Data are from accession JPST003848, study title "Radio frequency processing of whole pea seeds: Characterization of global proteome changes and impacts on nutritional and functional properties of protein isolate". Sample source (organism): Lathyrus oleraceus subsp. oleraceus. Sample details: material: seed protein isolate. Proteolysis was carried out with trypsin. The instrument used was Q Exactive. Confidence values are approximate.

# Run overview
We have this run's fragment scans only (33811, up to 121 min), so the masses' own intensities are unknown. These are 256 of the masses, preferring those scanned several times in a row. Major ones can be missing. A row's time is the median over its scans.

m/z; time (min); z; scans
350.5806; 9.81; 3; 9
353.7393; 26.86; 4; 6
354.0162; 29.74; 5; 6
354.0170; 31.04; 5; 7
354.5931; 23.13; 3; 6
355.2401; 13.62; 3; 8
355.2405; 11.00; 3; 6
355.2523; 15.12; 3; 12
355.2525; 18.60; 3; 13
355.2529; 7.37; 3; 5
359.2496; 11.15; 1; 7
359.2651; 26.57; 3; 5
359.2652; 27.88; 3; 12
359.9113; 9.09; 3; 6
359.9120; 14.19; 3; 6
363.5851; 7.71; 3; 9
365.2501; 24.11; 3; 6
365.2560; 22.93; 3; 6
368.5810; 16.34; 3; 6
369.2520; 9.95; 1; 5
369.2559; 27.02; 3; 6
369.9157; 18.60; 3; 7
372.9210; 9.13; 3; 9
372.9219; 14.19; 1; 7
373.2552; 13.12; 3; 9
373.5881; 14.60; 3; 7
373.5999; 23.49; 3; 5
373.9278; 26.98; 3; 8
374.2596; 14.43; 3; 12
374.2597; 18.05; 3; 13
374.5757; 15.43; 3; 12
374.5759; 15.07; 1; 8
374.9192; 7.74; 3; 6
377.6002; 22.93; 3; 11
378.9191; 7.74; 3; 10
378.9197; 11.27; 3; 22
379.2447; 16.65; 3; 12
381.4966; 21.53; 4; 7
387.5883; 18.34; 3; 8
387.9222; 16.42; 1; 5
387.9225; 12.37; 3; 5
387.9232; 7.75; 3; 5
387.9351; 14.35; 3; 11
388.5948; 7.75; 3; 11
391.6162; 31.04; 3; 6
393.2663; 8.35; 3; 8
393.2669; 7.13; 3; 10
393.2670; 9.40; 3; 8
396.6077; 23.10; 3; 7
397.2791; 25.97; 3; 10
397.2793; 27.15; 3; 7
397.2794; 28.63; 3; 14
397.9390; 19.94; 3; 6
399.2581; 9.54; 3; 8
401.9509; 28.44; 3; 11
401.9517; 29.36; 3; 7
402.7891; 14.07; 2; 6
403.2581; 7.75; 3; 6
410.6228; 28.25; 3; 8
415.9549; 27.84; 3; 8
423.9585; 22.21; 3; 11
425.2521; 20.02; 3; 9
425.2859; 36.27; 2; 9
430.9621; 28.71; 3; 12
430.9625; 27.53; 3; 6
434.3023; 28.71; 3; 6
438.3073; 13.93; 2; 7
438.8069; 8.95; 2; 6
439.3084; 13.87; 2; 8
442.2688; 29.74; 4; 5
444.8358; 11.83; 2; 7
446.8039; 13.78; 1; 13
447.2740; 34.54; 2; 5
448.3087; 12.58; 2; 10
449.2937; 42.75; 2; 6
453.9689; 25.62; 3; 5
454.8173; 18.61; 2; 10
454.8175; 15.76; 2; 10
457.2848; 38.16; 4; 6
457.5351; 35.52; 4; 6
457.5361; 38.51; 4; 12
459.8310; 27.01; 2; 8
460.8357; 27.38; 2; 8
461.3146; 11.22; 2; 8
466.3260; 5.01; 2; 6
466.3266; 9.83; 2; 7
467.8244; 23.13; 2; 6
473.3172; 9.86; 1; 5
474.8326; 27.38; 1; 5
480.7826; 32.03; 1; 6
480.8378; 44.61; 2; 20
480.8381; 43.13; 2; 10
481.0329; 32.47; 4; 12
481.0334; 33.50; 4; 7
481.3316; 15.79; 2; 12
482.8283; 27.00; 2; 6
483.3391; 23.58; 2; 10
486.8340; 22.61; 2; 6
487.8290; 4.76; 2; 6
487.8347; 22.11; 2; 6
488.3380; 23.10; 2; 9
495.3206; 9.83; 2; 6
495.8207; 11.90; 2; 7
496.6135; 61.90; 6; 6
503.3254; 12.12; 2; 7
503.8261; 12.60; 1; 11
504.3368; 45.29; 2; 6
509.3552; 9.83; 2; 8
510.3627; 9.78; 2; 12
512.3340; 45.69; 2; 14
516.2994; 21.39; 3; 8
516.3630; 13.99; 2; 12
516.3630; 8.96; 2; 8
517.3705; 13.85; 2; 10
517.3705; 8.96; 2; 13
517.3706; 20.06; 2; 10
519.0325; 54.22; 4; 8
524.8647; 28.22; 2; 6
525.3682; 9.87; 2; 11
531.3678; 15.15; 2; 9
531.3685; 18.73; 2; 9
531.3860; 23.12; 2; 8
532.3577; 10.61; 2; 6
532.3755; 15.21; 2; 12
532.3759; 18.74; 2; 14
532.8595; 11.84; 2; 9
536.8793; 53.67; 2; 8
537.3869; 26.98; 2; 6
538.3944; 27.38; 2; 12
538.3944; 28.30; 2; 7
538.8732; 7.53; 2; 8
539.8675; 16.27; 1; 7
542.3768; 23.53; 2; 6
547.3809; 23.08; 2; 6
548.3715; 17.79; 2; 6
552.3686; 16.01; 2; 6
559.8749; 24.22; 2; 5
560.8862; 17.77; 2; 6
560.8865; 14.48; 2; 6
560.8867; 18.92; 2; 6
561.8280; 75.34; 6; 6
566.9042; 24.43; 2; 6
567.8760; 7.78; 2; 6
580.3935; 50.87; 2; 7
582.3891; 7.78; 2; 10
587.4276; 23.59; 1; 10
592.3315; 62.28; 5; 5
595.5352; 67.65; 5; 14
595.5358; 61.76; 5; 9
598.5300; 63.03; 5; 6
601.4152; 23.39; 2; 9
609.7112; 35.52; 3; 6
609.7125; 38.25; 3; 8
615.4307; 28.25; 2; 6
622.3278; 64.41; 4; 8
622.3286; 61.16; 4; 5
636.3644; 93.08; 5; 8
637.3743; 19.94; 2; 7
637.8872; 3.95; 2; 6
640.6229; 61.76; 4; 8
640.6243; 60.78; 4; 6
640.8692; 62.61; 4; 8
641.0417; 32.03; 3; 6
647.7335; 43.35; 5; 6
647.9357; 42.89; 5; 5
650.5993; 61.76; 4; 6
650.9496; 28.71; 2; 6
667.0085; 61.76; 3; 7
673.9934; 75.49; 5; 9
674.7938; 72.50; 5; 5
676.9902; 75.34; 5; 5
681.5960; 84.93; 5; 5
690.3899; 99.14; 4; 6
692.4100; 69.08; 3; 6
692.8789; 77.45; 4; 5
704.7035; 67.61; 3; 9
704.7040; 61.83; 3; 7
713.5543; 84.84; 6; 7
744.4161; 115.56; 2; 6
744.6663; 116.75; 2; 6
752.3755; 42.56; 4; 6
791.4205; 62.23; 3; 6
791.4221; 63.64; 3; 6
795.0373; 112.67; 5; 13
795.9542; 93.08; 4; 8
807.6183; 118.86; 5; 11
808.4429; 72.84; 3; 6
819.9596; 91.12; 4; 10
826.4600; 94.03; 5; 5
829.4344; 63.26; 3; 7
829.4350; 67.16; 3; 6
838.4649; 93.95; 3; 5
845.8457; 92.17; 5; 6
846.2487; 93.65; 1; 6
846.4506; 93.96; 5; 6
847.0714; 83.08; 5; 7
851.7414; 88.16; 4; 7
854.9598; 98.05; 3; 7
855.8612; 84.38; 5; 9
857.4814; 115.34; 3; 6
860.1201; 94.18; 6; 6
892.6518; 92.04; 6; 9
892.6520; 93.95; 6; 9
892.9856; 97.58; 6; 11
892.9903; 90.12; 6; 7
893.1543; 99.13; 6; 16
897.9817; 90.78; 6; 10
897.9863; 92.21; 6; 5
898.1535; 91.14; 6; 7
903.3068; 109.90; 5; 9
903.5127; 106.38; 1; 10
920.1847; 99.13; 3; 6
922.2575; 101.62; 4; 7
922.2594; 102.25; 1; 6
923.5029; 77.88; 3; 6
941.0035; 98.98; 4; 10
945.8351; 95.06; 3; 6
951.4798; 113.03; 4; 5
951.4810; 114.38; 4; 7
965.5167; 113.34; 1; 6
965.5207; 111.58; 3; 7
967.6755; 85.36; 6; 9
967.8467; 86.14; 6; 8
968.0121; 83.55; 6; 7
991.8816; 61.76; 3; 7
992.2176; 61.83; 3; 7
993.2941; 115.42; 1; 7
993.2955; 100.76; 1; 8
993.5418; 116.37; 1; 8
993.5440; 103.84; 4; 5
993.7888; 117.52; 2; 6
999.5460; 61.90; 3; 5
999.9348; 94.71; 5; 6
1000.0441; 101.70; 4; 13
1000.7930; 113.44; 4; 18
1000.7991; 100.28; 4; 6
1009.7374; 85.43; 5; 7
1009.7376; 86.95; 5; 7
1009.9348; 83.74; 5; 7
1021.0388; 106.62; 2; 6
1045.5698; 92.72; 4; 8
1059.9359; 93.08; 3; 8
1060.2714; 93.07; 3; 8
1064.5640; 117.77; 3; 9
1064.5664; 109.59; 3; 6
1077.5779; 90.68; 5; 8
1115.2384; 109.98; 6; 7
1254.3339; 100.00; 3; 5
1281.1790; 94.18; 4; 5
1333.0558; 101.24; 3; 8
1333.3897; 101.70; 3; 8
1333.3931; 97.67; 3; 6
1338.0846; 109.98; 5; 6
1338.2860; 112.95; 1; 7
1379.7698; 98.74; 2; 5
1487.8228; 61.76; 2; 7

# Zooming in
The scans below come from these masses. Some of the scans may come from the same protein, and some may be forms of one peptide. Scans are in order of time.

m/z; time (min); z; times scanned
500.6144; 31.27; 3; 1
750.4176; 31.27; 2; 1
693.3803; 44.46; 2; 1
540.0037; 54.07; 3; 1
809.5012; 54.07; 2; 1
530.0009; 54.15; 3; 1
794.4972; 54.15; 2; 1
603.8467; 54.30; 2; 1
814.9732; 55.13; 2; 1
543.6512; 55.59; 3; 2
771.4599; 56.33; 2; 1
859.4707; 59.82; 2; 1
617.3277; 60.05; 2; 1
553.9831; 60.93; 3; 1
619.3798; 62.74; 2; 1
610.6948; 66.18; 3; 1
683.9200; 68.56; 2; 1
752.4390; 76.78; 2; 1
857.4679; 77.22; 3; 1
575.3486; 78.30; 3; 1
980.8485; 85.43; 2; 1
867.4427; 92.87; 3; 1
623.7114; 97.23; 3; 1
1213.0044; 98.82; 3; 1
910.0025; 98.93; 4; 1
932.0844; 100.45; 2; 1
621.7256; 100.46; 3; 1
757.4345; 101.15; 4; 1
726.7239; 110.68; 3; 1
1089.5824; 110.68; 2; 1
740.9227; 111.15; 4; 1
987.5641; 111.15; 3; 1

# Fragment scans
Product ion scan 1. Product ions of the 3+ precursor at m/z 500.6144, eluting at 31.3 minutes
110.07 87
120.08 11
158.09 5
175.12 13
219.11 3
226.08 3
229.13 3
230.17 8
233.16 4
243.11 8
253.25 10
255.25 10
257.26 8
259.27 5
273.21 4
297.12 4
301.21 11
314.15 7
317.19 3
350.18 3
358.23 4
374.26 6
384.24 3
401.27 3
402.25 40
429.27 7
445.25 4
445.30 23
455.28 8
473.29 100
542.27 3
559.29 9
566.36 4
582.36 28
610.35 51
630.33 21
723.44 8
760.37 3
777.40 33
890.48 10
Ion assignments: [(473.29, "b3"), (110.07, "Imm-H"), (610.35, "b4"), (402.25, "b2"), (777.40, "y7"), (582.36, "a4"), (445.30, "a3"), (630.33, "y6"), (175.12, "y1"), (120.08, "Imm-F"), (301.21, "b1"), (890.48, "y8"), (559.29, "y5"), (455.28, "b3-H2O"), (230.17, "cleaved tag"), (723.44, "b5"), (243.11, "int(NQ)"), (314.15, "int(ANQ)"), (374.26, "a2"), (158.09, "y1-NH3"), (445.25, "y4"), (273.21, "a1"), (384.24, "b2-H2O"), (760.37, "y7-NH3"), (219.11, "int(FA)"), (317.19, "y3"), (229.13, "y2-NH3"), (542.27, "y5-NH3")]
Putative peptide: [TMT6plex]-ATAHLFANQAAR, probability 99%

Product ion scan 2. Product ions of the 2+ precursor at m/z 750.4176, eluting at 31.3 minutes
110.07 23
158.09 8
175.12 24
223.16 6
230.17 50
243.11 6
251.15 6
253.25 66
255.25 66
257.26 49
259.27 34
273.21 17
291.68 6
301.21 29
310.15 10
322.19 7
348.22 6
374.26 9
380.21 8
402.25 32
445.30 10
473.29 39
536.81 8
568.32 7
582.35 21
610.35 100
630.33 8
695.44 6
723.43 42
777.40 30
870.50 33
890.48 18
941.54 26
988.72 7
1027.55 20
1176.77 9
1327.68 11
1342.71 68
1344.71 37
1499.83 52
Same neutral mass as scan 1, at another charge and at about the same time. Recurring here: that scan's b2, b3, b4, b5, y1, y6, y7 and y8.
Ion assignments: [(610.35, "b4"), (1499.83, "prec"), (230.17, "cleaved tag"), (723.43, "b5"), (473.29, "b3"), (870.50, "b6"), (402.25, "b2"), (777.40, "y7"), (301.21, "b1"), (941.54, "b7"), (175.12, "y1"), (110.07, "Imm-H"), (582.35, "a4"), (1027.55, "y9"), (890.48, "y8"), (273.21, "a1"), (310.15, "int(TAH)"), (445.30, "a3"), (374.26, "a2"), (630.33, "y6"), (158.09, "y1-NH3"), (322.19, "int(AHL)"), (695.44, "a5"), (243.11, "int(NQ)"), (223.16, "int(HL-CO)"), (251.15, "int(HL)")]
Putative peptide: [TMT6plex]-ATAHLFANQAAR, probability 99%

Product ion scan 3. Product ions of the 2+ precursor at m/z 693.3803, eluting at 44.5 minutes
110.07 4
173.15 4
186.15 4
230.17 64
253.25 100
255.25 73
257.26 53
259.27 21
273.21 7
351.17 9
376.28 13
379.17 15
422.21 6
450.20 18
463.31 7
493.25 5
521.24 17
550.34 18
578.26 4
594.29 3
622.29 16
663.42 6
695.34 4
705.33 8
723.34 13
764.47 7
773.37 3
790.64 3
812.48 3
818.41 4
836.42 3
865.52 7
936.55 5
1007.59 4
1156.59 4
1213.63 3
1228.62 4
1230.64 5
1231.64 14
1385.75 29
Ion assignments: [(230.17, "cleaved tag"), (1385.75, "prec"), (550.34, "y3"), (450.20, "b2"), (521.24, "b3"), (622.29, "b4"), (379.17, "b1"), (723.34, "b5"), (376.28, "y1"), (351.17, "a1"), (705.33, "b5-H2O"), (865.52, "y6"), (764.47, "y5"), (463.31, "y2"), (422.21, "a2"), (663.42, "y4"), (493.25, "a3"), (936.55, "y7"), (818.41, "b6-H2O"), (1007.59, "y8"), (695.34, "a5"), (836.42, "b6"), (594.29, "a4")]
Putative peptide: [+229.1629]-C[+45.9877]AATTLSSK[+229.1629], probability 90%

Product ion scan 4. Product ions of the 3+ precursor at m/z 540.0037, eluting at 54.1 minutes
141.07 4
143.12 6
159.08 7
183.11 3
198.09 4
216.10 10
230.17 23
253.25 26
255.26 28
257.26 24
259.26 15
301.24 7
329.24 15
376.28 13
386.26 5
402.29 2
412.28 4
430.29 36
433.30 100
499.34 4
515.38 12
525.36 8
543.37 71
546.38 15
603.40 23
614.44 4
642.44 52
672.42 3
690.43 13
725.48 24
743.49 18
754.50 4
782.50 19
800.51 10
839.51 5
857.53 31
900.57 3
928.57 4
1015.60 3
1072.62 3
Ion assignments: [(433.30, "y2"), (543.37, "b3"), (642.44, "b4"), (430.29, "b2"), (857.53, "b7"), (725.48, "b5-H2O"), (230.17, "cleaved tag"), (603.40, "y4"), (782.50, "b6-H2O"), (743.49, "b5"), (329.24, "b1"), (546.38, "y3"), (376.28, "y1"), (690.43, "y5"), (515.38, "a3"), (800.51, "b6"), (216.10, "int(TGG)"), (525.36, "b3-H2O"), (159.08, "int(TG)"), (301.24, "a1"), (839.51, "b7-H2O"), (928.57, "b8"), (412.28, "b2-H2O"), (198.09, "int(TGG-H2O)"), (141.07, "int(TG-H2O)"), (614.44, "a4"), (1015.60, "b9"), (900.57, "a8"), (1072.62, "b10"), (672.42, "y5-H2O"), (402.29, "a2")]
Putative peptide: [TMT6plex]-VTIVTGGASGIGK[TMT6plex], probability 99%

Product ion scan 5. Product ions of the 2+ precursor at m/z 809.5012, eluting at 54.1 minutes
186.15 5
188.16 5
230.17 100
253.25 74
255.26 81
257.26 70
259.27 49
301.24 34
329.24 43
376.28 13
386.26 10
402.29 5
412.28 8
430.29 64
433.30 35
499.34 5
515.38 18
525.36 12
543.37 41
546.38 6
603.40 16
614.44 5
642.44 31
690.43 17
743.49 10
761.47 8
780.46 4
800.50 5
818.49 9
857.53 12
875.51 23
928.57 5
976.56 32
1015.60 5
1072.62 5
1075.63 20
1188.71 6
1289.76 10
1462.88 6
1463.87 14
The same neutral mass as scan 4, in a different charge state and at about the same time. The peaks in common include that scan's b8, b9, b10, y1, y2, y3, y4 and y5.
Ion assignments: [(230.17, "cleaved tag"), (430.29, "b2"), (329.24, "b1"), (543.37, "b3"), (433.30, "y2"), (301.24, "a1"), (976.56, "y9"), (642.44, "b4"), (875.51, "y8"), (1075.63, "y10"), (515.38, "a3"), (690.43, "y5"), (603.40, "y4"), (376.28, "y1"), (857.53, "b7"), (525.36, "b3-H2O"), (743.49, "b5"), (1289.76, "y12"), (818.49, "y7"), (412.28, "b2-H2O"), (761.47, "y6"), (1188.71, "y11"), (546.38, "y3"), (928.57, "b8"), (402.29, "a2"), (1072.62, "b10"), (1015.60, "b9"), (614.44, "a4"), (800.50, "b6")]
Putative peptide: [TMT6plex]-VTIVTGGASGIGK[TMT6plex], probability 99%

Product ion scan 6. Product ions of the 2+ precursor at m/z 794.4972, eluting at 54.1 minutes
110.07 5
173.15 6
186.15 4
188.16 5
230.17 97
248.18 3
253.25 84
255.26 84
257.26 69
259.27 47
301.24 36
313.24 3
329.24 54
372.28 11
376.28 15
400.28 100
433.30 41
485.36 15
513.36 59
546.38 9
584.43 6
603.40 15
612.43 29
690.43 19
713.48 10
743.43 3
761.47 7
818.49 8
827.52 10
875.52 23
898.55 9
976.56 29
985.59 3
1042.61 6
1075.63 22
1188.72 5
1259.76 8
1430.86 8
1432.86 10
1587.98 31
Ion assignments: [(400.28, "b2"), (230.17, "cleaved tag"), (513.36, "b3"), (329.24, "b1"), (433.30, "y2"), (301.24, "a1"), (1587.98, "prec"), (612.43, "b4"), (976.56, "y9"), (875.52, "y8"), (1075.63, "y10"), (690.43, "y5"), (376.28, "y1"), (603.40, "y4"), (485.36, "a3"), (372.28, "a2"), (713.48, "b5"), (827.52, "b7"), (898.55, "b8"), (546.38, "y3"), (818.49, "y7"), (1259.76, "y12"), (761.47, "y6"), (584.43, "a4"), (1042.61, "b10"), (1188.72, "y11"), (985.59, "b9")]
Putative peptide: [TMT6plex]-VAIVTGGASGIGK[TMT6plex], probability 99%

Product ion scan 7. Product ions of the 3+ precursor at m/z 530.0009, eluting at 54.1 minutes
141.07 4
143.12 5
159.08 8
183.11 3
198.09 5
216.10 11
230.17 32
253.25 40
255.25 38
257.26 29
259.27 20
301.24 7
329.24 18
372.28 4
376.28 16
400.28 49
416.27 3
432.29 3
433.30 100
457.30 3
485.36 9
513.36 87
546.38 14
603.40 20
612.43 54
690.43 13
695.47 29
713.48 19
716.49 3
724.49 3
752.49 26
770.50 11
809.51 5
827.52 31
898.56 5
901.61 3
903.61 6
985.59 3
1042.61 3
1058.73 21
The same neutral mass as scan 6, at another charge and at about the same time. Shared peaks include that scan's b8, b9, b10, y1, y2, y3, y4 and y5.
Ion assignments: [(433.30, "y2"), (513.36, "b3"), (612.43, "b4"), (400.28, "b2"), (230.17, "cleaved tag"), (827.52, "b7"), (695.47, "b5-H2O"), (752.49, "b6-H2O"), (603.40, "y4"), (713.48, "b5"), (329.24, "b1"), (376.28, "y1"), (546.38, "y3"), (690.43, "y5"), (216.10, "int(TGG)"), (770.50, "b6"), (485.36, "a3"), (159.08, "int(TG)"), (301.24, "a1"), (809.51, "b7-H2O"), (898.56, "b8"), (198.09, "int(TGG-H2O)"), (141.07, "int(TG-H2O)"), (372.28, "a2"), (985.59, "b9"), (1042.61, "b10"), (416.27, "y2-NH3")]
Putative peptide: [TMT6plex]-VAIVTGGASGIGK[TMT6plex], probability 99%

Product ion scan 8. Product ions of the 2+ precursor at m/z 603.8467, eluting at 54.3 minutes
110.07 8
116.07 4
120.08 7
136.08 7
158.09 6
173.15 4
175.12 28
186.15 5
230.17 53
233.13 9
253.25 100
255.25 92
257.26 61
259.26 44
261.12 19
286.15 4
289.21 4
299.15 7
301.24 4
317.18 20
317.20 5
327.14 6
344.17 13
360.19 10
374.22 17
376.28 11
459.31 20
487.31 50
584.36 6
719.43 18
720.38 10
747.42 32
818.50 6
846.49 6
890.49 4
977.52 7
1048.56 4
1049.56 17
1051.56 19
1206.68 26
Ion assignments: [(230.17, "cleaved tag"), (487.31, "b3"), (747.42, "b5"), (175.12, "y1"), (1206.68, "prec"), (459.31, "a3"), (719.43, "a5"), (374.22, "b2"), (344.17, "y2-NH3"), (360.19, "int(PYV)"), (720.38, "y5"), (136.08, "Imm-Y"), (846.49, "b6"), (818.50, "a6"), (158.09, "y1-NH3"), (584.36, "b4"), (317.20, "b1"), (890.49, "y7"), (289.21, "a1")]
Putative peptide: [TMT6plex]-SGLPYVWR, probability 99%

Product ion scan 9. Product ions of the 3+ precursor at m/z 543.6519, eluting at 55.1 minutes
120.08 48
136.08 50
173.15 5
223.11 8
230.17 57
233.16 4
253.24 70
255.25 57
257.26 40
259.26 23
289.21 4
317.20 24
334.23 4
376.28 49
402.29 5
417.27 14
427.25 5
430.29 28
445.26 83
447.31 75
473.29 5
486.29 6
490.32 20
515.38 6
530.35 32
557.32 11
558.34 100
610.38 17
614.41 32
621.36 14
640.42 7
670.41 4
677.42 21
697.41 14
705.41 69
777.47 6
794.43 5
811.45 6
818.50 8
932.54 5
Ion assignments: [(558.34, "b3"), (445.26, "b2"), (447.31, "y2"), (705.41, "b4"), (230.17, "cleaved tag"), (136.08, "Imm-Y"), (376.28, "y1"), (120.08, "Imm-F"), (530.35, "a3"), (430.29, "y2-NH3"), (317.20, "b1"), (677.42, "a4"), (610.38, "y3"), (417.27, "a2"), (697.41, "y4"), (818.50, "b5"), (811.45, "y5"), (794.43, "y5-NH3"), (932.54, "b6"), (427.25, "b2-H2O"), (289.21, "a1")]
Putative peptide: [TMT6plex]-SQLFINSYAK[TMT6plex], probability 99%

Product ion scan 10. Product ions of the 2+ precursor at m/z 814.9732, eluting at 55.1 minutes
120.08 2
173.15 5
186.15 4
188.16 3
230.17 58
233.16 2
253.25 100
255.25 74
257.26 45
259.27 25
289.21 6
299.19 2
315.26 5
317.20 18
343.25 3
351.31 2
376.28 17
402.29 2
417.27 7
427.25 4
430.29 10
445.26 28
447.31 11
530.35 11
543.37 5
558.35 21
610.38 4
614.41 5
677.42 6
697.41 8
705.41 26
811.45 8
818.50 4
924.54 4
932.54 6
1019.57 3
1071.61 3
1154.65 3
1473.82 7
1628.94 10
The same neutral mass as scan 9, in a different charge state and at about the same time. Recurring here: that scan's b4, b5, b6, y1, y2, y3, y4 and y5.
Ion assignments: [(230.17, "cleaved tag"), (445.26, "b2"), (705.41, "b4"), (558.35, "b3"), (317.20, "b1"), (376.28, "y1"), (530.35, "a3"), (447.31, "y2"), (1628.94, "prec"), (430.29, "y2-NH3"), (811.45, "y5"), (697.41, "y4"), (417.27, "a2"), (677.42, "a4"), (289.21, "a1"), (932.54, "b6"), (818.50, "b5"), (610.38, "y3"), (427.25, "b2-H2O"), (924.54, "y6"), (1019.57, "b7"), (1071.61, "y7"), (120.08, "Imm-F")]
Putative peptide: [TMT6plex]-SQLFINSYAK[TMT6plex], probability 99%

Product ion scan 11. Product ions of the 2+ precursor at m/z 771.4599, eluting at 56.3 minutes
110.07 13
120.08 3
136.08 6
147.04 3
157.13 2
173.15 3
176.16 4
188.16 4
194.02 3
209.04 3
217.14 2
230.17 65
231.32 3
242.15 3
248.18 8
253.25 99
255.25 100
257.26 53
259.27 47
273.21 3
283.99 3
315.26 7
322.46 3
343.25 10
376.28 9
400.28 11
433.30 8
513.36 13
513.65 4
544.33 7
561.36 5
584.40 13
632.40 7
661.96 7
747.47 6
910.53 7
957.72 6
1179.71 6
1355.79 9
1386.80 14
Ion assignments: [(230.17, "cleaved tag"), (513.36, "b3"), (584.40, "b4"), (400.28, "b2"), (343.25, "b1"), (376.28, "y1"), (433.30, "y2"), (632.40, "y4"), (315.26, "a1"), (910.53, "b6"), (544.33, "y3-NH3"), (136.08, "Imm-Y"), (747.47, "b5"), (561.36, "y3")]
Putative peptide: [TMT6plex]-LGLAYYAQGK[TMT6plex], probability 99%

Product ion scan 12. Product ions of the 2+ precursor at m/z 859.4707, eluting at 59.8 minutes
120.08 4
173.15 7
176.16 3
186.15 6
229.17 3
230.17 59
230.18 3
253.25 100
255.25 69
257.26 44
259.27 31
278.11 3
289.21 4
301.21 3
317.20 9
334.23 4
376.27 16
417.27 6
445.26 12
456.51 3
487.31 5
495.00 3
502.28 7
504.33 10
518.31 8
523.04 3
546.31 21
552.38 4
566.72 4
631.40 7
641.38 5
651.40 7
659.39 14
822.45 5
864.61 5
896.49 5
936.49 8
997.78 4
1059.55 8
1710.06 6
Ion assignments: [(230.17, "cleaved tag"), (546.31, "b3"), (376.27, "y1"), (659.39, "b4"), (445.26, "b2"), (504.33, "y2"), (317.20, "b1"), (518.31, "a3"), (936.49, "b6"), (1059.55, "y6"), (651.40, "y3"), (631.40, "a4"), (417.27, "a2"), (822.45, "b5"), (896.49, "y5"), (641.38, "b4-H2O"), (487.31, "y2-NH3"), (289.21, "a1"), (120.08, "Imm-F")]
Putative peptide: [TMT6plex]-SQTIYNMFQK[TMT6plex], probability 99%

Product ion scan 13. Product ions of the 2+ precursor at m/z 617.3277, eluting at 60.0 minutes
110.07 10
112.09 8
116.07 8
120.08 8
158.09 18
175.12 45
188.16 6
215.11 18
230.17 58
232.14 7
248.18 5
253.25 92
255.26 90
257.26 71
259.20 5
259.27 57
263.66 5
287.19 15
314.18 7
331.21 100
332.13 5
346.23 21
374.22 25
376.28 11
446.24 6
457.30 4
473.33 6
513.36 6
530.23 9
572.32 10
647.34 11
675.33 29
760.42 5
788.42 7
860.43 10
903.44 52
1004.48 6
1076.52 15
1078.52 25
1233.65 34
Ion assignments: [(331.21, "y3"), (230.17, "cleaved tag"), (903.44, "b7"), (175.12, "y1"), (1233.65, "prec"), (675.33, "b5"), (374.22, "b2"), (346.23, "a2"), (215.11, "y2-NH3"), (158.09, "y1-NH3"), (287.19, "b1"), (647.34, "a5"), (860.43, "y8"), (572.32, "b4"), (530.23, "int(PTCLD)"), (112.09, "Imm-R-NH3"), (232.14, "y2"), (788.42, "b6"), (314.18, "y3-NH3"), (446.24, "y4"), (259.20, "a1"), (332.13, "int(CLD)"), (760.42, "a6")]
Putative peptide: [+229.1629]-GSPTCLDVGR, probability 90%

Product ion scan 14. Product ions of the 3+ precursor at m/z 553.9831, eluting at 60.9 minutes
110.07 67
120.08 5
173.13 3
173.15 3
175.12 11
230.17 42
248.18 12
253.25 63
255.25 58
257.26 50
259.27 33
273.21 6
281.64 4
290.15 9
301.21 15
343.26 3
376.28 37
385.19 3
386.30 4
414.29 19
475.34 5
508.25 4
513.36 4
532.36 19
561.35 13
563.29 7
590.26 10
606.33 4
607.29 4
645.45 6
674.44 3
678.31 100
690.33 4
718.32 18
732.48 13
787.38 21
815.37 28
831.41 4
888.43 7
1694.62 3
Ion assignments: [(678.31, "b4"), (110.07, "Imm-H"), (230.17, "cleaved tag"), (376.28, "y1"), (815.37, "b5"), (787.38, "a5"), (414.29, "b2"), (532.36, "y3"), (301.21, "b1"), (732.48, "y5"), (563.29, "b3"), (645.45, "y4"), (273.21, "a1"), (475.34, "y2"), (386.30, "a2"), (508.25, "b7++")]
Putative peptide: [+229.1629]-AIC[+45.9877]DHLSLGVK[+229.1629], probability 90%

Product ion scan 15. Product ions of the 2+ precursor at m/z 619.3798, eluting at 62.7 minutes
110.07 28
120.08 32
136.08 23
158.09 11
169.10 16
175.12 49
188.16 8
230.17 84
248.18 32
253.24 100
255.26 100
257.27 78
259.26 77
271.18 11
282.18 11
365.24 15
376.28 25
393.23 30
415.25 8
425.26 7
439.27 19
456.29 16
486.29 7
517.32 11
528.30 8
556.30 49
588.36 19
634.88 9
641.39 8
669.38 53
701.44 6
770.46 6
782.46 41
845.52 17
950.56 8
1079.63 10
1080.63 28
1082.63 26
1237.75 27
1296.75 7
Ion assignments: [(230.17, "cleaved tag"), (669.38, "b3"), (556.30, "b2"), (175.12, "y1"), (782.46, "b4"), (393.23, "b1"), (1237.75, "prec"), (136.08, "Imm-Y"), (439.27, "y4-NH3"), (845.52, "y7"), (456.29, "y4"), (365.24, "a1"), (282.18, "int(LPA)"), (158.09, "y1-NH3"), (271.18, "y2-NH3"), (950.56, "b6"), (528.30, "a2"), (641.39, "a3")]
Putative peptide: [TMT6plex]-YYILPAIR, probability 99%

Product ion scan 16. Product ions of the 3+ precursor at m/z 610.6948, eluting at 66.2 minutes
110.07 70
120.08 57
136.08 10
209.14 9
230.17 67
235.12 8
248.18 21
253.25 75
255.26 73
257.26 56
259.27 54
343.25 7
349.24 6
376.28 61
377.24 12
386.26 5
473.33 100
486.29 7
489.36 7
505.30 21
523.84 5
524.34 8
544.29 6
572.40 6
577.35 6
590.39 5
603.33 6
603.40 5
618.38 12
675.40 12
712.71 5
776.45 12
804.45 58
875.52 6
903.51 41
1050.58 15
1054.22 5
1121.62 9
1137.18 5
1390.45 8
Ion assignments: [(473.33, "y2"), (110.07, "Imm-H"), (230.17, "cleaved tag"), (376.28, "y1"), (804.45, "b5"), (120.08, "Imm-F"), (903.51, "b6"), (505.30, "b2"), (1050.58, "b7"), (675.40, "b4"), (618.38, "b3"), (377.24, "b1"), (776.45, "a5"), (1121.62, "b8"), (875.52, "a6"), (572.40, "y3"), (349.24, "a1"), (590.39, "a3")]
Putative peptide: [TMT6plex]-FQIGEVFAHVPK[TMT6plex], probability 99%

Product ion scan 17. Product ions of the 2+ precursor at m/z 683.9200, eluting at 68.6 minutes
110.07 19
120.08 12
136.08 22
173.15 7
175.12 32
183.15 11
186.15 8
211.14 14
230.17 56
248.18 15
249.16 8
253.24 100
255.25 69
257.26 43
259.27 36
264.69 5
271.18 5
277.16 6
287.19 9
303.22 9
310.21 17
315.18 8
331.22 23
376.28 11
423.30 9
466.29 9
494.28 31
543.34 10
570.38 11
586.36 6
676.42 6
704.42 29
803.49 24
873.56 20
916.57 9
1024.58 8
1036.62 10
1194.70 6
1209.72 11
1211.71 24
Ion assignments: [(230.17, "cleaved tag"), (175.12, "y1"), (494.28, "b2"), (704.42, "b4"), (803.49, "b5"), (331.22, "b1"), (136.08, "Imm-Y"), (873.56, "y7"), (310.21, "int(PIV)"), (1036.62, "y8"), (916.57, "b6"), (466.29, "a2"), (423.30, "int(PIVL)"), (303.22, "a1"), (676.42, "a4"), (586.36, "int(PIVLY)"), (271.18, "y2-NH3")]
Putative peptide: [TMT6plex]-TYPIVLYLR, probability 99%

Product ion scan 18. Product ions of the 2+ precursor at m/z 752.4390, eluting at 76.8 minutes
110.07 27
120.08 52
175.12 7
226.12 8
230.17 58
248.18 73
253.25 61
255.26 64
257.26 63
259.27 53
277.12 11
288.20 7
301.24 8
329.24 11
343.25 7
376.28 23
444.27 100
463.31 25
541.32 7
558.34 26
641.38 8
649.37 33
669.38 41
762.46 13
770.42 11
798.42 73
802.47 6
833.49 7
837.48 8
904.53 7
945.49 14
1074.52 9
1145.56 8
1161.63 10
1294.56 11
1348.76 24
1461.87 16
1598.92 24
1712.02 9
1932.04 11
Ion assignments: [(230.17, "cleaved tag"), (1161.63, "y10"), (343.25, "b1"), (175.12, "y1"), (288.20, "y2"), (802.47, "b5")]
Putative peptide: [TMT6plex]-ISMLQVVSELR, probability 90%

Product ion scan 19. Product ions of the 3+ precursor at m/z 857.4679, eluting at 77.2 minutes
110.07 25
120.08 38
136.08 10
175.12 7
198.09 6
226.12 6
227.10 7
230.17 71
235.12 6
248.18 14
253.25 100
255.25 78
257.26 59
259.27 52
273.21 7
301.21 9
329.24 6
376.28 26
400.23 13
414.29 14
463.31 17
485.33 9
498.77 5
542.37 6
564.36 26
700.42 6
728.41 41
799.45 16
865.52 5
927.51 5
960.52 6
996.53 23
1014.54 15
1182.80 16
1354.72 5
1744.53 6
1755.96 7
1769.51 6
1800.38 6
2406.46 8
Ion assignments: [(230.17, "cleaved tag"), (728.41, "b5"), (120.08, "Imm-F"), (564.36, "y3"), (376.28, "y1"), (996.53, "b9-H2O"), (463.31, "y2"), (799.45, "b6"), (1014.54, "b9"), (414.29, "b2"), (485.33, "b3"), (301.21, "b1"), (273.21, "a1"), (700.42, "a5"), (865.52, "y6"), (927.51, "b8")]
Putative peptide: [TMT6plex]-AIANEAGASFINVSMSTITSK[TMT6plex], probability 99%

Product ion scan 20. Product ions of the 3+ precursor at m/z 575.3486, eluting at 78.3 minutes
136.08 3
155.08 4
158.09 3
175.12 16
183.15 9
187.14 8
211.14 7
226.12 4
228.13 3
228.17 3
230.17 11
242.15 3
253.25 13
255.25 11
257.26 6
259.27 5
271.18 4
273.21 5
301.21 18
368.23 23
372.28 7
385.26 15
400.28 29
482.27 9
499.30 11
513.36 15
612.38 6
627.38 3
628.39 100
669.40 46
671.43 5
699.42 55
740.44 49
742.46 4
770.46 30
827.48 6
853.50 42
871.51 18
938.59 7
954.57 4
Ion assignments: [(628.39, "b4"), (699.42, "b5"), (740.44, "y7"), (669.40, "y6"), (853.50, "b7-H2O"), (770.46, "b6"), (400.28, "b2"), (368.23, "y3-NH3"), (871.51, "b7"), (301.21, "b1"), (175.12, "y1"), (513.36, "b3"), (385.26, "y3"), (230.17, "cleaved tag"), (499.30, "y4"), (183.15, "int(PL-CO)"), (482.27, "y4-NH3"), (372.28, "a2"), (211.14, "int(PL)"), (612.38, "y5"), (671.43, "a5"), (273.21, "a1"), (742.46, "a6"), (954.57, "y9"), (271.18, "y2-NH3"), (158.09, "y1-NH3"), (242.15, "int(IAG)"), (228.13, "int(LN)")]
Putative peptide: [TMT6plex]-AVLDAATIAGLNPLR, probability 99%

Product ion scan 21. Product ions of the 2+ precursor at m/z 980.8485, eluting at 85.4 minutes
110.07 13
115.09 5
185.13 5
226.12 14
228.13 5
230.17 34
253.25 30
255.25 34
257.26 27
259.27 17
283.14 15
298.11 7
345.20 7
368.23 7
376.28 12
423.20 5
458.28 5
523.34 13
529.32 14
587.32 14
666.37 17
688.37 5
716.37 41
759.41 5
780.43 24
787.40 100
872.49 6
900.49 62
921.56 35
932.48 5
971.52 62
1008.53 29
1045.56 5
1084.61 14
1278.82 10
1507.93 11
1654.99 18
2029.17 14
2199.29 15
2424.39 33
Ion assignments: none
Putative peptide: unknown
Several fragments fit a peptide of similar m/z: [TMT6plex]-DLEEAIALNNSVPQGLSSSIFTQK[TMT6plex]PSTIFK[TMT6plex] (4+), giving y1 376.28, b2 458.28, y2 523.34, b3 587.32, b4 716.37, b5 787.40, b6 900.49, y6 921.56, b7 971.52, b8 1084.61, y7 1278.82, y9 1507.93, y10 1654.99, y14 2029.17, y16 2199.29, y18 2424.39

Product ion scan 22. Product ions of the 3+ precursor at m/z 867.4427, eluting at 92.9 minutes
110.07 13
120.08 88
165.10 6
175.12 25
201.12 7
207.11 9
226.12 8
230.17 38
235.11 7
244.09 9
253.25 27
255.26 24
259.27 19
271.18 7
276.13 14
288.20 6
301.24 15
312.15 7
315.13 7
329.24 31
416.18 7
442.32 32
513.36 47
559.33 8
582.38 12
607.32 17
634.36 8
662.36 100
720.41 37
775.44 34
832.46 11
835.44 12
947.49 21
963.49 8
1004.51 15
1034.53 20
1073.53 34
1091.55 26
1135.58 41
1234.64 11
Ion assignments: [(662.36, "b4"), (120.08, "Imm-F"), (513.36, "b3"), (1135.58, "y10"), (230.17, "cleaved tag"), (720.41, "y6"), (775.44, "b5"), (1073.53, "b9-H2O"), (442.32, "b2"), (329.24, "b1"), (1091.55, "b9"), (175.12, "y1"), (947.49, "b7"), (1034.53, "y9"), (607.32, "y5"), (1004.51, "b8"), (301.24, "a1"), (276.13, "int(FQ)"), (835.44, "y7"), (832.46, "b6"), (1234.64, "y11"), (244.09, "int(QD)"), (207.11, "int(SF-CO)"), (963.49, "y8"), (634.36, "a4"), (315.13, "int(AQD)"), (201.12, "int(VT)"), (271.18, "y2-NH3"), (235.11, "int(SF)"), (416.18, "int(TAQD)"), (288.20, "y2")]
Putative peptide: [+229.1629]-VIAC[+45.9877]IGDGSFQVTAQDISTMIR, probability 90%

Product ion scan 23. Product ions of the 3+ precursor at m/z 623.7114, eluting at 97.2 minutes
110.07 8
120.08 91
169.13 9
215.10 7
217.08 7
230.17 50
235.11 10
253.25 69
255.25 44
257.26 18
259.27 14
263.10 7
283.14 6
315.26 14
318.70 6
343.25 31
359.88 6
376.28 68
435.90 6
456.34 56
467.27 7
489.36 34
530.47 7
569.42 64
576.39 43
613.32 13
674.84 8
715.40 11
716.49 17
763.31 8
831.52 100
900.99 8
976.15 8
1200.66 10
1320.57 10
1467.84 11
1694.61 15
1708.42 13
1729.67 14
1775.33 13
Ion assignments: [(831.52, "b5"), (120.08, "Imm-F"), (376.28, "y1"), (569.42, "b3"), (456.34, "b2"), (230.17, "cleaved tag"), (576.39, "y3"), (489.36, "y2"), (343.25, "b1"), (716.49, "b4"), (315.26, "a1"), (235.11, "int(FS)"), (215.10, "int(DV)"), (217.08, "int(TD)"), (263.10, "int(FD)")]
Putative peptide: [TMT6plex]-LLLFDVTDFSLK[TMT6plex], probability 98%

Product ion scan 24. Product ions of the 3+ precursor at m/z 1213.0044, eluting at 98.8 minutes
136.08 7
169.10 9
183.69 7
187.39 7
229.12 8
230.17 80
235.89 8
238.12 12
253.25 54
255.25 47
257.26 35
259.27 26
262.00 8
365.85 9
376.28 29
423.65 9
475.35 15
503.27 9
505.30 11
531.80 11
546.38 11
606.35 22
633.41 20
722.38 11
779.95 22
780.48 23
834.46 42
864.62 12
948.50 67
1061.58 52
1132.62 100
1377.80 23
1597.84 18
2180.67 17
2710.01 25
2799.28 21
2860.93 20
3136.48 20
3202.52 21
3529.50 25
Ion assignments: [(1132.62, "b9"), (230.17, "cleaved tag"), (948.50, "b7"), (1061.58, "b8"), (834.46, "b6"), (376.28, "y1"), (1377.80, "y12"), (780.48, "y5"), (606.35, "b4"), (633.41, "y4"), (475.35, "y2"), (546.38, "y3"), (505.30, "b3"), (229.12, "int(ID)")]
Putative peptide: [TMT6plex]-GFATIDNLALVNVEGTGMAGVPGTASAIFSAVK[TMT6plex], probability 90%

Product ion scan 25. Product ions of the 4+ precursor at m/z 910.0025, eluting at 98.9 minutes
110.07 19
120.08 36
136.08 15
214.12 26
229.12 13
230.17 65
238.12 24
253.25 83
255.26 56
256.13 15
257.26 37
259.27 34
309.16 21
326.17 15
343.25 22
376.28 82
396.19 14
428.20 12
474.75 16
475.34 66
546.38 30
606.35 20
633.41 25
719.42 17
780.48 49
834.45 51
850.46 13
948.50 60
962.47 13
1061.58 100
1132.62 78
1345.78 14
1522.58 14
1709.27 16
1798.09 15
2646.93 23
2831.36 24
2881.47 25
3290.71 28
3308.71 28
The same neutral mass as scan 24, in a different charge state and at about the same time. Shared peaks include scan 24's b7, b8, b9, y1, y2, y3, y4 and y5.
Ion assignments: [(1061.58, "b8"), (376.28, "y1"), (1132.62, "b9"), (475.34, "y2"), (230.17, "cleaved tag"), (948.50, "b7"), (834.45, "b6"), (780.48, "y5"), (120.08, "Imm-F"), (546.38, "y3"), (214.12, "int(VN)"), (633.41, "y4"), (238.12, "int(PGT-H2O)"), (606.35, "b4"), (719.42, "b5"), (256.13, "int(PGT)"), (229.12, "int(ID)")]
Putative peptide: [TMT6plex]-GFATIDNLALVNVEGTGMAGVPGTASAIFSAVK[TMT6plex], probability 90%

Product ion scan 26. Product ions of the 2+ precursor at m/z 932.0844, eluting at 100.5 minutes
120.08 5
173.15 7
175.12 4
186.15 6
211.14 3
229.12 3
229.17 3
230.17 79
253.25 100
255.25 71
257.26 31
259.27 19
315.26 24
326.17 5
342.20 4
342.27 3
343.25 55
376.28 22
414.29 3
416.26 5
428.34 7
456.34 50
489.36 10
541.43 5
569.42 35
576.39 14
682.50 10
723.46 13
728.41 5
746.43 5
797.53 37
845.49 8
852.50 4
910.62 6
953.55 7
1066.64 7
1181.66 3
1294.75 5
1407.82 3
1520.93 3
Ion assignments: [(230.17, "cleaved tag"), (343.25, "b1"), (456.34, "b2"), (797.53, "b5"), (569.42, "b3"), (315.26, "a1"), (376.28, "y1"), (576.39, "y3"), (723.46, "y4"), (682.50, "b4"), (489.36, "y2"), (428.34, "a2"), (953.55, "y6"), (1066.64, "y7"), (910.62, "b6"), (120.08, "Imm-F"), (541.43, "a3"), (1294.75, "y9"), (342.20, "int(LLD)"), (852.50, "y5"), (1407.82, "y10"), (1181.66, "y8"), (229.12, "int(LD)")]
Putative peptide: [TMT6plex]-LLLLDLTEFSLK[TMT6plex], probability 99%

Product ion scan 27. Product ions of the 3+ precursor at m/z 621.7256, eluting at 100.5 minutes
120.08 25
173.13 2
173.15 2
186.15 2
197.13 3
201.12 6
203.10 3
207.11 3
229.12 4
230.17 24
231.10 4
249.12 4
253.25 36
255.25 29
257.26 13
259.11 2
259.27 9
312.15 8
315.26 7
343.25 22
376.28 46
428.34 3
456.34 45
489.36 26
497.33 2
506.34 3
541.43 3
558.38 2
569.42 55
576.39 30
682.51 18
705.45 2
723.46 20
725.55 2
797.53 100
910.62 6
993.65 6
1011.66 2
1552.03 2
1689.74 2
The same neutral mass as scan 26, at another charge and at about the same time. The peaks in common include that scan's b3, b4, b5, b6, y1, y2, y3 and y4.
Ion assignments: [(797.53, "b5"), (569.42, "b3"), (376.28, "y1"), (456.34, "b2"), (576.39, "y3"), (489.36, "y2"), (120.08, "Imm-F"), (230.17, "cleaved tag"), (343.25, "b1"), (723.46, "y4"), (682.51, "b4"), (315.26, "a1"), (201.12, "int(SL)"), (910.62, "b6"), (993.65, "b7-H2O"), (229.12, "int(LD)"), (231.10, "int(TE)"), (203.10, "int(TE-CO)"), (541.43, "a3"), (428.34, "a2"), (173.13, "int(SL-CO)"), (1011.66, "b7"), (558.38, "y3-H2O"), (705.45, "y4-H2O")]
Putative peptide: [TMT6plex]-LLLLDLTEFSLK[TMT6plex], probability 99%

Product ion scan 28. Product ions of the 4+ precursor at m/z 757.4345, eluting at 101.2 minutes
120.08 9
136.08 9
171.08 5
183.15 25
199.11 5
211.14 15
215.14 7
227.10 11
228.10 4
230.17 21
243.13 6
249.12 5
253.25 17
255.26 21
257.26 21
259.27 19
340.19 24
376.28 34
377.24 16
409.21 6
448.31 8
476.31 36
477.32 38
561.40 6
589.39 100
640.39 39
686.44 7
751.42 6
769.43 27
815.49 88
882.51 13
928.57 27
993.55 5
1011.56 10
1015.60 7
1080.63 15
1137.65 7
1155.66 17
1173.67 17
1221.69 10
Ion assignments: [(589.39, "b3"), (815.49, "b5"), (640.39, "y3"), (477.32, "y2"), (476.31, "b2"), (376.28, "y1"), (769.43, "y4"), (928.57, "b6"), (183.15, "int(IP-CO)"), (340.19, "int(IPE)"), (230.17, "cleaved tag"), (1155.66, "b9-H2O"), (1173.67, "b9"), (377.24, "b1"), (211.14, "int(IP)"), (882.51, "y5"), (227.10, "int(PE)"), (1011.56, "y6"), (1221.69, "y8"), (120.08, "Imm-F"), (136.08, "Imm-Y"), (448.31, "a2"), (686.44, "b4"), (1015.60, "b7"), (215.14, "int(EI-CO)"), (751.42, "y4-H2O"), (243.13, "int(EI)"), (561.40, "a3"), (249.12, "int(FT)"), (199.11, "int(TP)"), (993.55, "y6-H2O")]
Putative peptide: [TMT6plex]-FVIPEISTGIIFTGTPIEIEYTK[TMT6plex], probability 99%

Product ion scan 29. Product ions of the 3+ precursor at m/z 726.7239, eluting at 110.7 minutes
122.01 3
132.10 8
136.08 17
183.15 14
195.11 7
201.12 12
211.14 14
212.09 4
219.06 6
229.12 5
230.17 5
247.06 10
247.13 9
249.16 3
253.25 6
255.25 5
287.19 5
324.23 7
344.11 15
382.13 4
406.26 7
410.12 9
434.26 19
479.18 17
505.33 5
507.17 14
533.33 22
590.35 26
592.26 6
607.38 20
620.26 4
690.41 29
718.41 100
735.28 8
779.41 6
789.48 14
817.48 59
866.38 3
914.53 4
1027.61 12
Ion assignments: [(718.41, "b5"), (817.48, "b6"), (690.41, "a5"), (590.35, "b4"), (533.33, "b3"), (434.26, "b2"), (136.08, "Imm-Y"), (344.11, "int(PPC[+45.9877])"), (789.48, "a6"), (507.17, "int(PPC[+45.9877]Y)"), (211.14, "int(PL)"), (183.15, "int(PL-CO)"), (1027.61, "b8"), (247.06, "int(PC[+45.9877])"), (247.13, "y2"), (410.12, "int(PC[+45.9877]Y)"), (735.28, "int(PPC[+45.9877]YID)"), (132.10, "y1"), (324.23, "int(PLL)"), (406.26, "a2"), (195.11, "int(PP)"), (219.06, "int(PC[+45.9877]-CO)"), (505.33, "a3"), (229.12, "y2-H2O"), (287.19, "b1"), (230.17, "cleaved tag"), (620.26, "int(PPC[+45.9877]YI)"), (914.53, "b7"), (866.38, "y7")]
Putative peptide: [+229.1629]-GFVGQVPLLATPPC[+45.9877]YIDI, probability 90%

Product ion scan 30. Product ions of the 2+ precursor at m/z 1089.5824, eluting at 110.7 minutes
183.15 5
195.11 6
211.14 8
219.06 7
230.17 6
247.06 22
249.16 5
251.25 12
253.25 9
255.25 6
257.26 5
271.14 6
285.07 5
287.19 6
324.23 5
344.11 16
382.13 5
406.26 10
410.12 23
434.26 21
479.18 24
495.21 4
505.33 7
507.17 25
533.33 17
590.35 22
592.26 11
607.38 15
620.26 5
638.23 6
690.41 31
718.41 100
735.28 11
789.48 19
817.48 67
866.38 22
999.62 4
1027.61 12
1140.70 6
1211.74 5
The same neutral mass as scan 29, in a different charge state and at about the same time. The peaks in common include that scan's b1, b2, b3, b4, b5, b6, b8 and y7.
Ion assignments: [(718.41, "b5"), (817.48, "b6"), (690.41, "a5"), (507.17, "int(PPC[+45.9877]Y)"), (410.12, "int(PC[+45.9877]Y)"), (247.06, "int(PC[+45.9877])"), (866.38, "y7"), (590.35, "b4"), (434.26, "b2"), (789.48, "a6"), (533.33, "b3"), (344.11, "int(PPC[+45.9877])"), (1027.61, "b8"), (735.28, "int(PPC[+45.9877]YID)"), (406.26, "a2"), (211.14, "int(PL)"), (219.06, "int(PC[+45.9877]-CO)"), (505.33, "a3"), (1140.70, "b9"), (287.19, "b1"), (195.11, "int(PP)"), (230.17, "cleaved tag"), (638.23, "int(PC[+45.9877]YID)"), (620.26, "int(PPC[+45.9877]YI)"), (183.15, "int(PL-CO)"), (1211.74, "b10"), (324.23, "int(PLL)"), (999.62, "a8")]
Putative peptide: [+229.1629]-GFVGQVPLLATPPC[+45.9877]YIDI, probability 90%

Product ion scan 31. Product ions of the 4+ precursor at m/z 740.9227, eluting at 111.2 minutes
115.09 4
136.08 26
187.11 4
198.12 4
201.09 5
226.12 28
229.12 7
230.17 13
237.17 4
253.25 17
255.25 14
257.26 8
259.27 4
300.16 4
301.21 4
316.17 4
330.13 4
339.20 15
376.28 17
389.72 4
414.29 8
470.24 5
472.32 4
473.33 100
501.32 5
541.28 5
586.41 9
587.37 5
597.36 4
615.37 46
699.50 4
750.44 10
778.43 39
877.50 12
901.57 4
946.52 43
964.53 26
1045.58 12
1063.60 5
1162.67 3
Ion assignments: [(473.33, "y2"), (615.37, "b4"), (946.52, "b7-H2O"), (778.43, "b5"), (226.12, "int(PQ)"), (964.53, "b7"), (136.08, "Imm-Y"), (376.28, "y1"), (339.20, "int(PQI)"), (230.17, "cleaved tag"), (877.50, "b6"), (1045.58, "b8-H2O"), (750.44, "a5"), (586.41, "y3"), (414.29, "b2"), (229.12, "int(VE)"), (587.37, "a4"), (470.24, "int(MPQI)"), (541.28, "int(PQIMA)"), (501.32, "b3"), (1063.60, "b8"), (201.09, "int(EA)"), (301.21, "b1"), (316.17, "int(IMA)"), (901.57, "y6"), (300.16, "int(VEA)"), (330.13, "int(EAE)"), (597.36, "b4-H2O"), (237.17, "y2++"), (198.12, "int(PQ-CO)"), (187.11, "int(VS)"), (699.50, "y4"), (1162.67, "b9")]
Putative peptide: [TMT6plex]-AISNYVSVVEAEVMPQIMALLPK[TMT6plex], probability 99%

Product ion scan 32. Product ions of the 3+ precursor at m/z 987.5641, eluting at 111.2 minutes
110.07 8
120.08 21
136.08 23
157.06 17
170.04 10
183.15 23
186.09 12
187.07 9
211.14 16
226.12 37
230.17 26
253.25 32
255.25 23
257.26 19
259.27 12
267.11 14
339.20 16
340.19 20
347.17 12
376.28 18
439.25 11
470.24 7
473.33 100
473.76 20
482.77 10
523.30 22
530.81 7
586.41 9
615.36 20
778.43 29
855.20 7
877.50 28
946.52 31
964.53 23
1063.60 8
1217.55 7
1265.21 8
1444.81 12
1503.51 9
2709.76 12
Same neutral mass as scan 31, in a different charge state and at about the same time. Shared peaks include scan 31's b4, b5, b6, b7, b8, y1, y2 and y3.
Ion assignments: [(473.33, "y2"), (946.52, "b7-H2O"), (778.43, "b5"), (877.50, "b6"), (230.17, "cleaved tag"), (136.08, "Imm-Y"), (964.53, "b7"), (615.36, "b4"), (376.28, "y1"), (339.20, "int(PQI)"), (586.41, "y3"), (1063.60, "b8"), (470.24, "int(MPQI)")]
Putative peptide: [TMT6plex]-AISNYVSVVEAEVMPQIMALLPK[TMT6plex], probability 90%

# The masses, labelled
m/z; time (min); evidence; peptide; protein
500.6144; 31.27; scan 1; [TMT6plex]-ATAHLFANQAAR; Short-chain alcohol dehydrogenase (A0A9D5GWD5)
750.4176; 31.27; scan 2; [TMT6plex]-ATAHLFANQAAR; Short-chain alcohol dehydrogenase (A0A9D5GWD5)
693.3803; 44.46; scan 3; [+229.1629]-C[+45.9877]AATTLSSK[+229.1629]; T-complex protein 1 subunit eta (A0A9D4YAC2)
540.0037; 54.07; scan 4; [TMT6plex]-VTIVTGGASGIGK[TMT6plex]; a variant or close relative of Short-chain alcohol dehydrogenase (A0A9D5GWD5)
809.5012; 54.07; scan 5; [TMT6plex]-VTIVTGGASGIGK[TMT6plex]; a variant or close relative of Short-chain alcohol dehydrogenase (A0A9D5GWD5)
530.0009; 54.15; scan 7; [TMT6plex]-VAIVTGGASGIGK[TMT6plex]; Short-chain alcohol dehydrogenase (A0A9D5GWD5)
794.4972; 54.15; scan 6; [TMT6plex]-VAIVTGGASGIGK[TMT6plex]; Short-chain alcohol dehydrogenase (A0A9D5GWD5)
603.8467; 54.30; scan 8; [TMT6plex]-SGLPYVWR; UDP-arabinopyranose mutase (A0A9D5B3S8)
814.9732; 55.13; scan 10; [TMT6plex]-SQLFINSYAK[TMT6plex]; T-complex protein 1 subunit eta (A0A9D4YAC2)
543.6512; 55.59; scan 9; [TMT6plex]-SQLFINSYAK[TMT6plex]; T-complex protein 1 subunit eta (A0A9D4YAC2)
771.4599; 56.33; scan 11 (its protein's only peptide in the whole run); [TMT6plex]-LGLAYYAQGK[TMT6plex]; Uncharacterized protein (A0A9D4W4Q5) (rests on one peptide)
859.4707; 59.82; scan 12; [TMT6plex]-SQTIYNMFQK[TMT6plex]; AAA+ ATPase domain-containing protein (A0A9D4VH48)
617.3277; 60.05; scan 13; [+229.1629]-GSPTCLDVGR; PIP20-2 (or a close relative)
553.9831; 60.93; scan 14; [+229.1629]-AIC[+45.9877]DHLSLGVK[+229.1629]; UDP-arabinopyranose mutase (A0A9D5B3S8)
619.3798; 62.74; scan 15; [TMT6plex]-YYILPAIR; PIP20-2
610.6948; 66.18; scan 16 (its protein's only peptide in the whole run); [TMT6plex]-FQIGEVFAHVPK[TMT6plex]; Prefoldin subunit 4 (A0A9D4WCY2) (rests on one peptide)
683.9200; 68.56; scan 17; [TMT6plex]-TYPIVLYLR; AAA+ ATPase domain-containing protein (A0A9D4VH48)
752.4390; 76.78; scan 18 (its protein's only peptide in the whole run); [TMT6plex]-ISMLQVVSELR; Inositol-tetrakisphosphate 1-kinase (A0A9D5AUQ3) (rests on one peptide)
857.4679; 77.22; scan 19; [TMT6plex]-AIANEAGASFINVSMSTITSK[TMT6plex]; a variant or close relative of AAA+ ATPase domain-containing protein (A0A9D4VH48)
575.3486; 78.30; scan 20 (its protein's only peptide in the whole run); [TMT6plex]-AVLDAATIAGLNPLR; Ig-like domain-containing protein (A0A9D4VYB9) (rests on one peptide)
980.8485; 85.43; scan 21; not assigned; -
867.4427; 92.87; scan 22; [+229.1629]-VIAC[+45.9877]IGDGSFQVTAQDISTMIR; PDC1
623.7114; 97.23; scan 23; [TMT6plex]-LLLFDVTDFSLK[TMT6plex]; a variant or close relative of AAA+ ATPase domain-containing protein (A0A9D4VH48)
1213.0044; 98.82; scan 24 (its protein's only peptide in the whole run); [TMT6plex]-GFATIDNLALVNVEGTGMAGVPGTASAIFSAVK[TMT6plex]; Bifunctional aspartokinase/homoserine dehydrogenase 1 (A0A9D4ZWH6) (rests on one peptide)
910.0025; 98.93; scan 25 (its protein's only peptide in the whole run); [TMT6plex]-GFATIDNLALVNVEGTGMAGVPGTASAIFSAVK[TMT6plex]; Bifunctional aspartokinase/homoserine dehydrogenase 1 (A0A9D4ZWH6) (rests on one peptide)
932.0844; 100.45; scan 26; [TMT6plex]-LLLLDLTEFSLK[TMT6plex]; AAA+ ATPase domain-containing protein (A0A9D4VH48)
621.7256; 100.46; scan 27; [TMT6plex]-LLLLDLTEFSLK[TMT6plex]; AAA+ ATPase domain-containing protein (A0A9D4VH48)
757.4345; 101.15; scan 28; [TMT6plex]-FVIPEISTGIIFTGTPIEIEYTK[TMT6plex]; a variant or close relative of PIP20-2
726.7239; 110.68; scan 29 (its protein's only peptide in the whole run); [+229.1629]-GFVGQVPLLATPPC[+45.9877]YIDI; Late embryogenesis abundant protein LEA-2 subgroup domain-containing protein (A0A9D4XND7) (rests on one peptide)
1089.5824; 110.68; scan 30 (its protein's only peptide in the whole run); [+229.1629]-GFVGQVPLLATPPC[+45.9877]YIDI; Late embryogenesis abundant protein LEA-2 subgroup domain-containing protein (A0A9D4XND7) (rests on one peptide)
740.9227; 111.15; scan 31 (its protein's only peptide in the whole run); [TMT6plex]-AISNYVSVVEAEVMPQIMALLPK[TMT6plex]; Transportin mos14 (A0A9D4X963) (rests on one peptide)
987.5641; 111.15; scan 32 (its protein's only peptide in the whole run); [TMT6plex]-AISNYVSVVEAEVMPQIMALLPK[TMT6plex]; Transportin mos14 (A0A9D4X963) (rests on one peptide)

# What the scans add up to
- Scans 1, 2, 4, 5, 6 and 7: 3 peptides of Short-chain alcohol dehydrogenase (KIW84_012208, A0A9D5GWD5) or of its close relatives.
- Scans 3, 9 and 10: 2 peptides of T-complex protein 1 subunit eta (KIW84_020727, A0A9D4YAC2). These scans cover residues 161-169 and 434-443 of its 561 residues.
- Scans 8 and 14: 2 peptides of UDP-arabinopyranose mutase (KIW84_033450, A0A9D5B3S8). These scans cover residues 248-266 of its 347 residues.
- Scans 12, 17, 19, 23, 26 and 27: 5 peptides of AAA+ ATPase domain-containing protein (KIW84_070795, A0A9D4VH48) or of its close relatives.
- Scans 13, 15 and 28: 3 peptides of Kunitz-type trypsin inhibitor-like 2 protein (PIP20-2, O82711) or of its close relatives.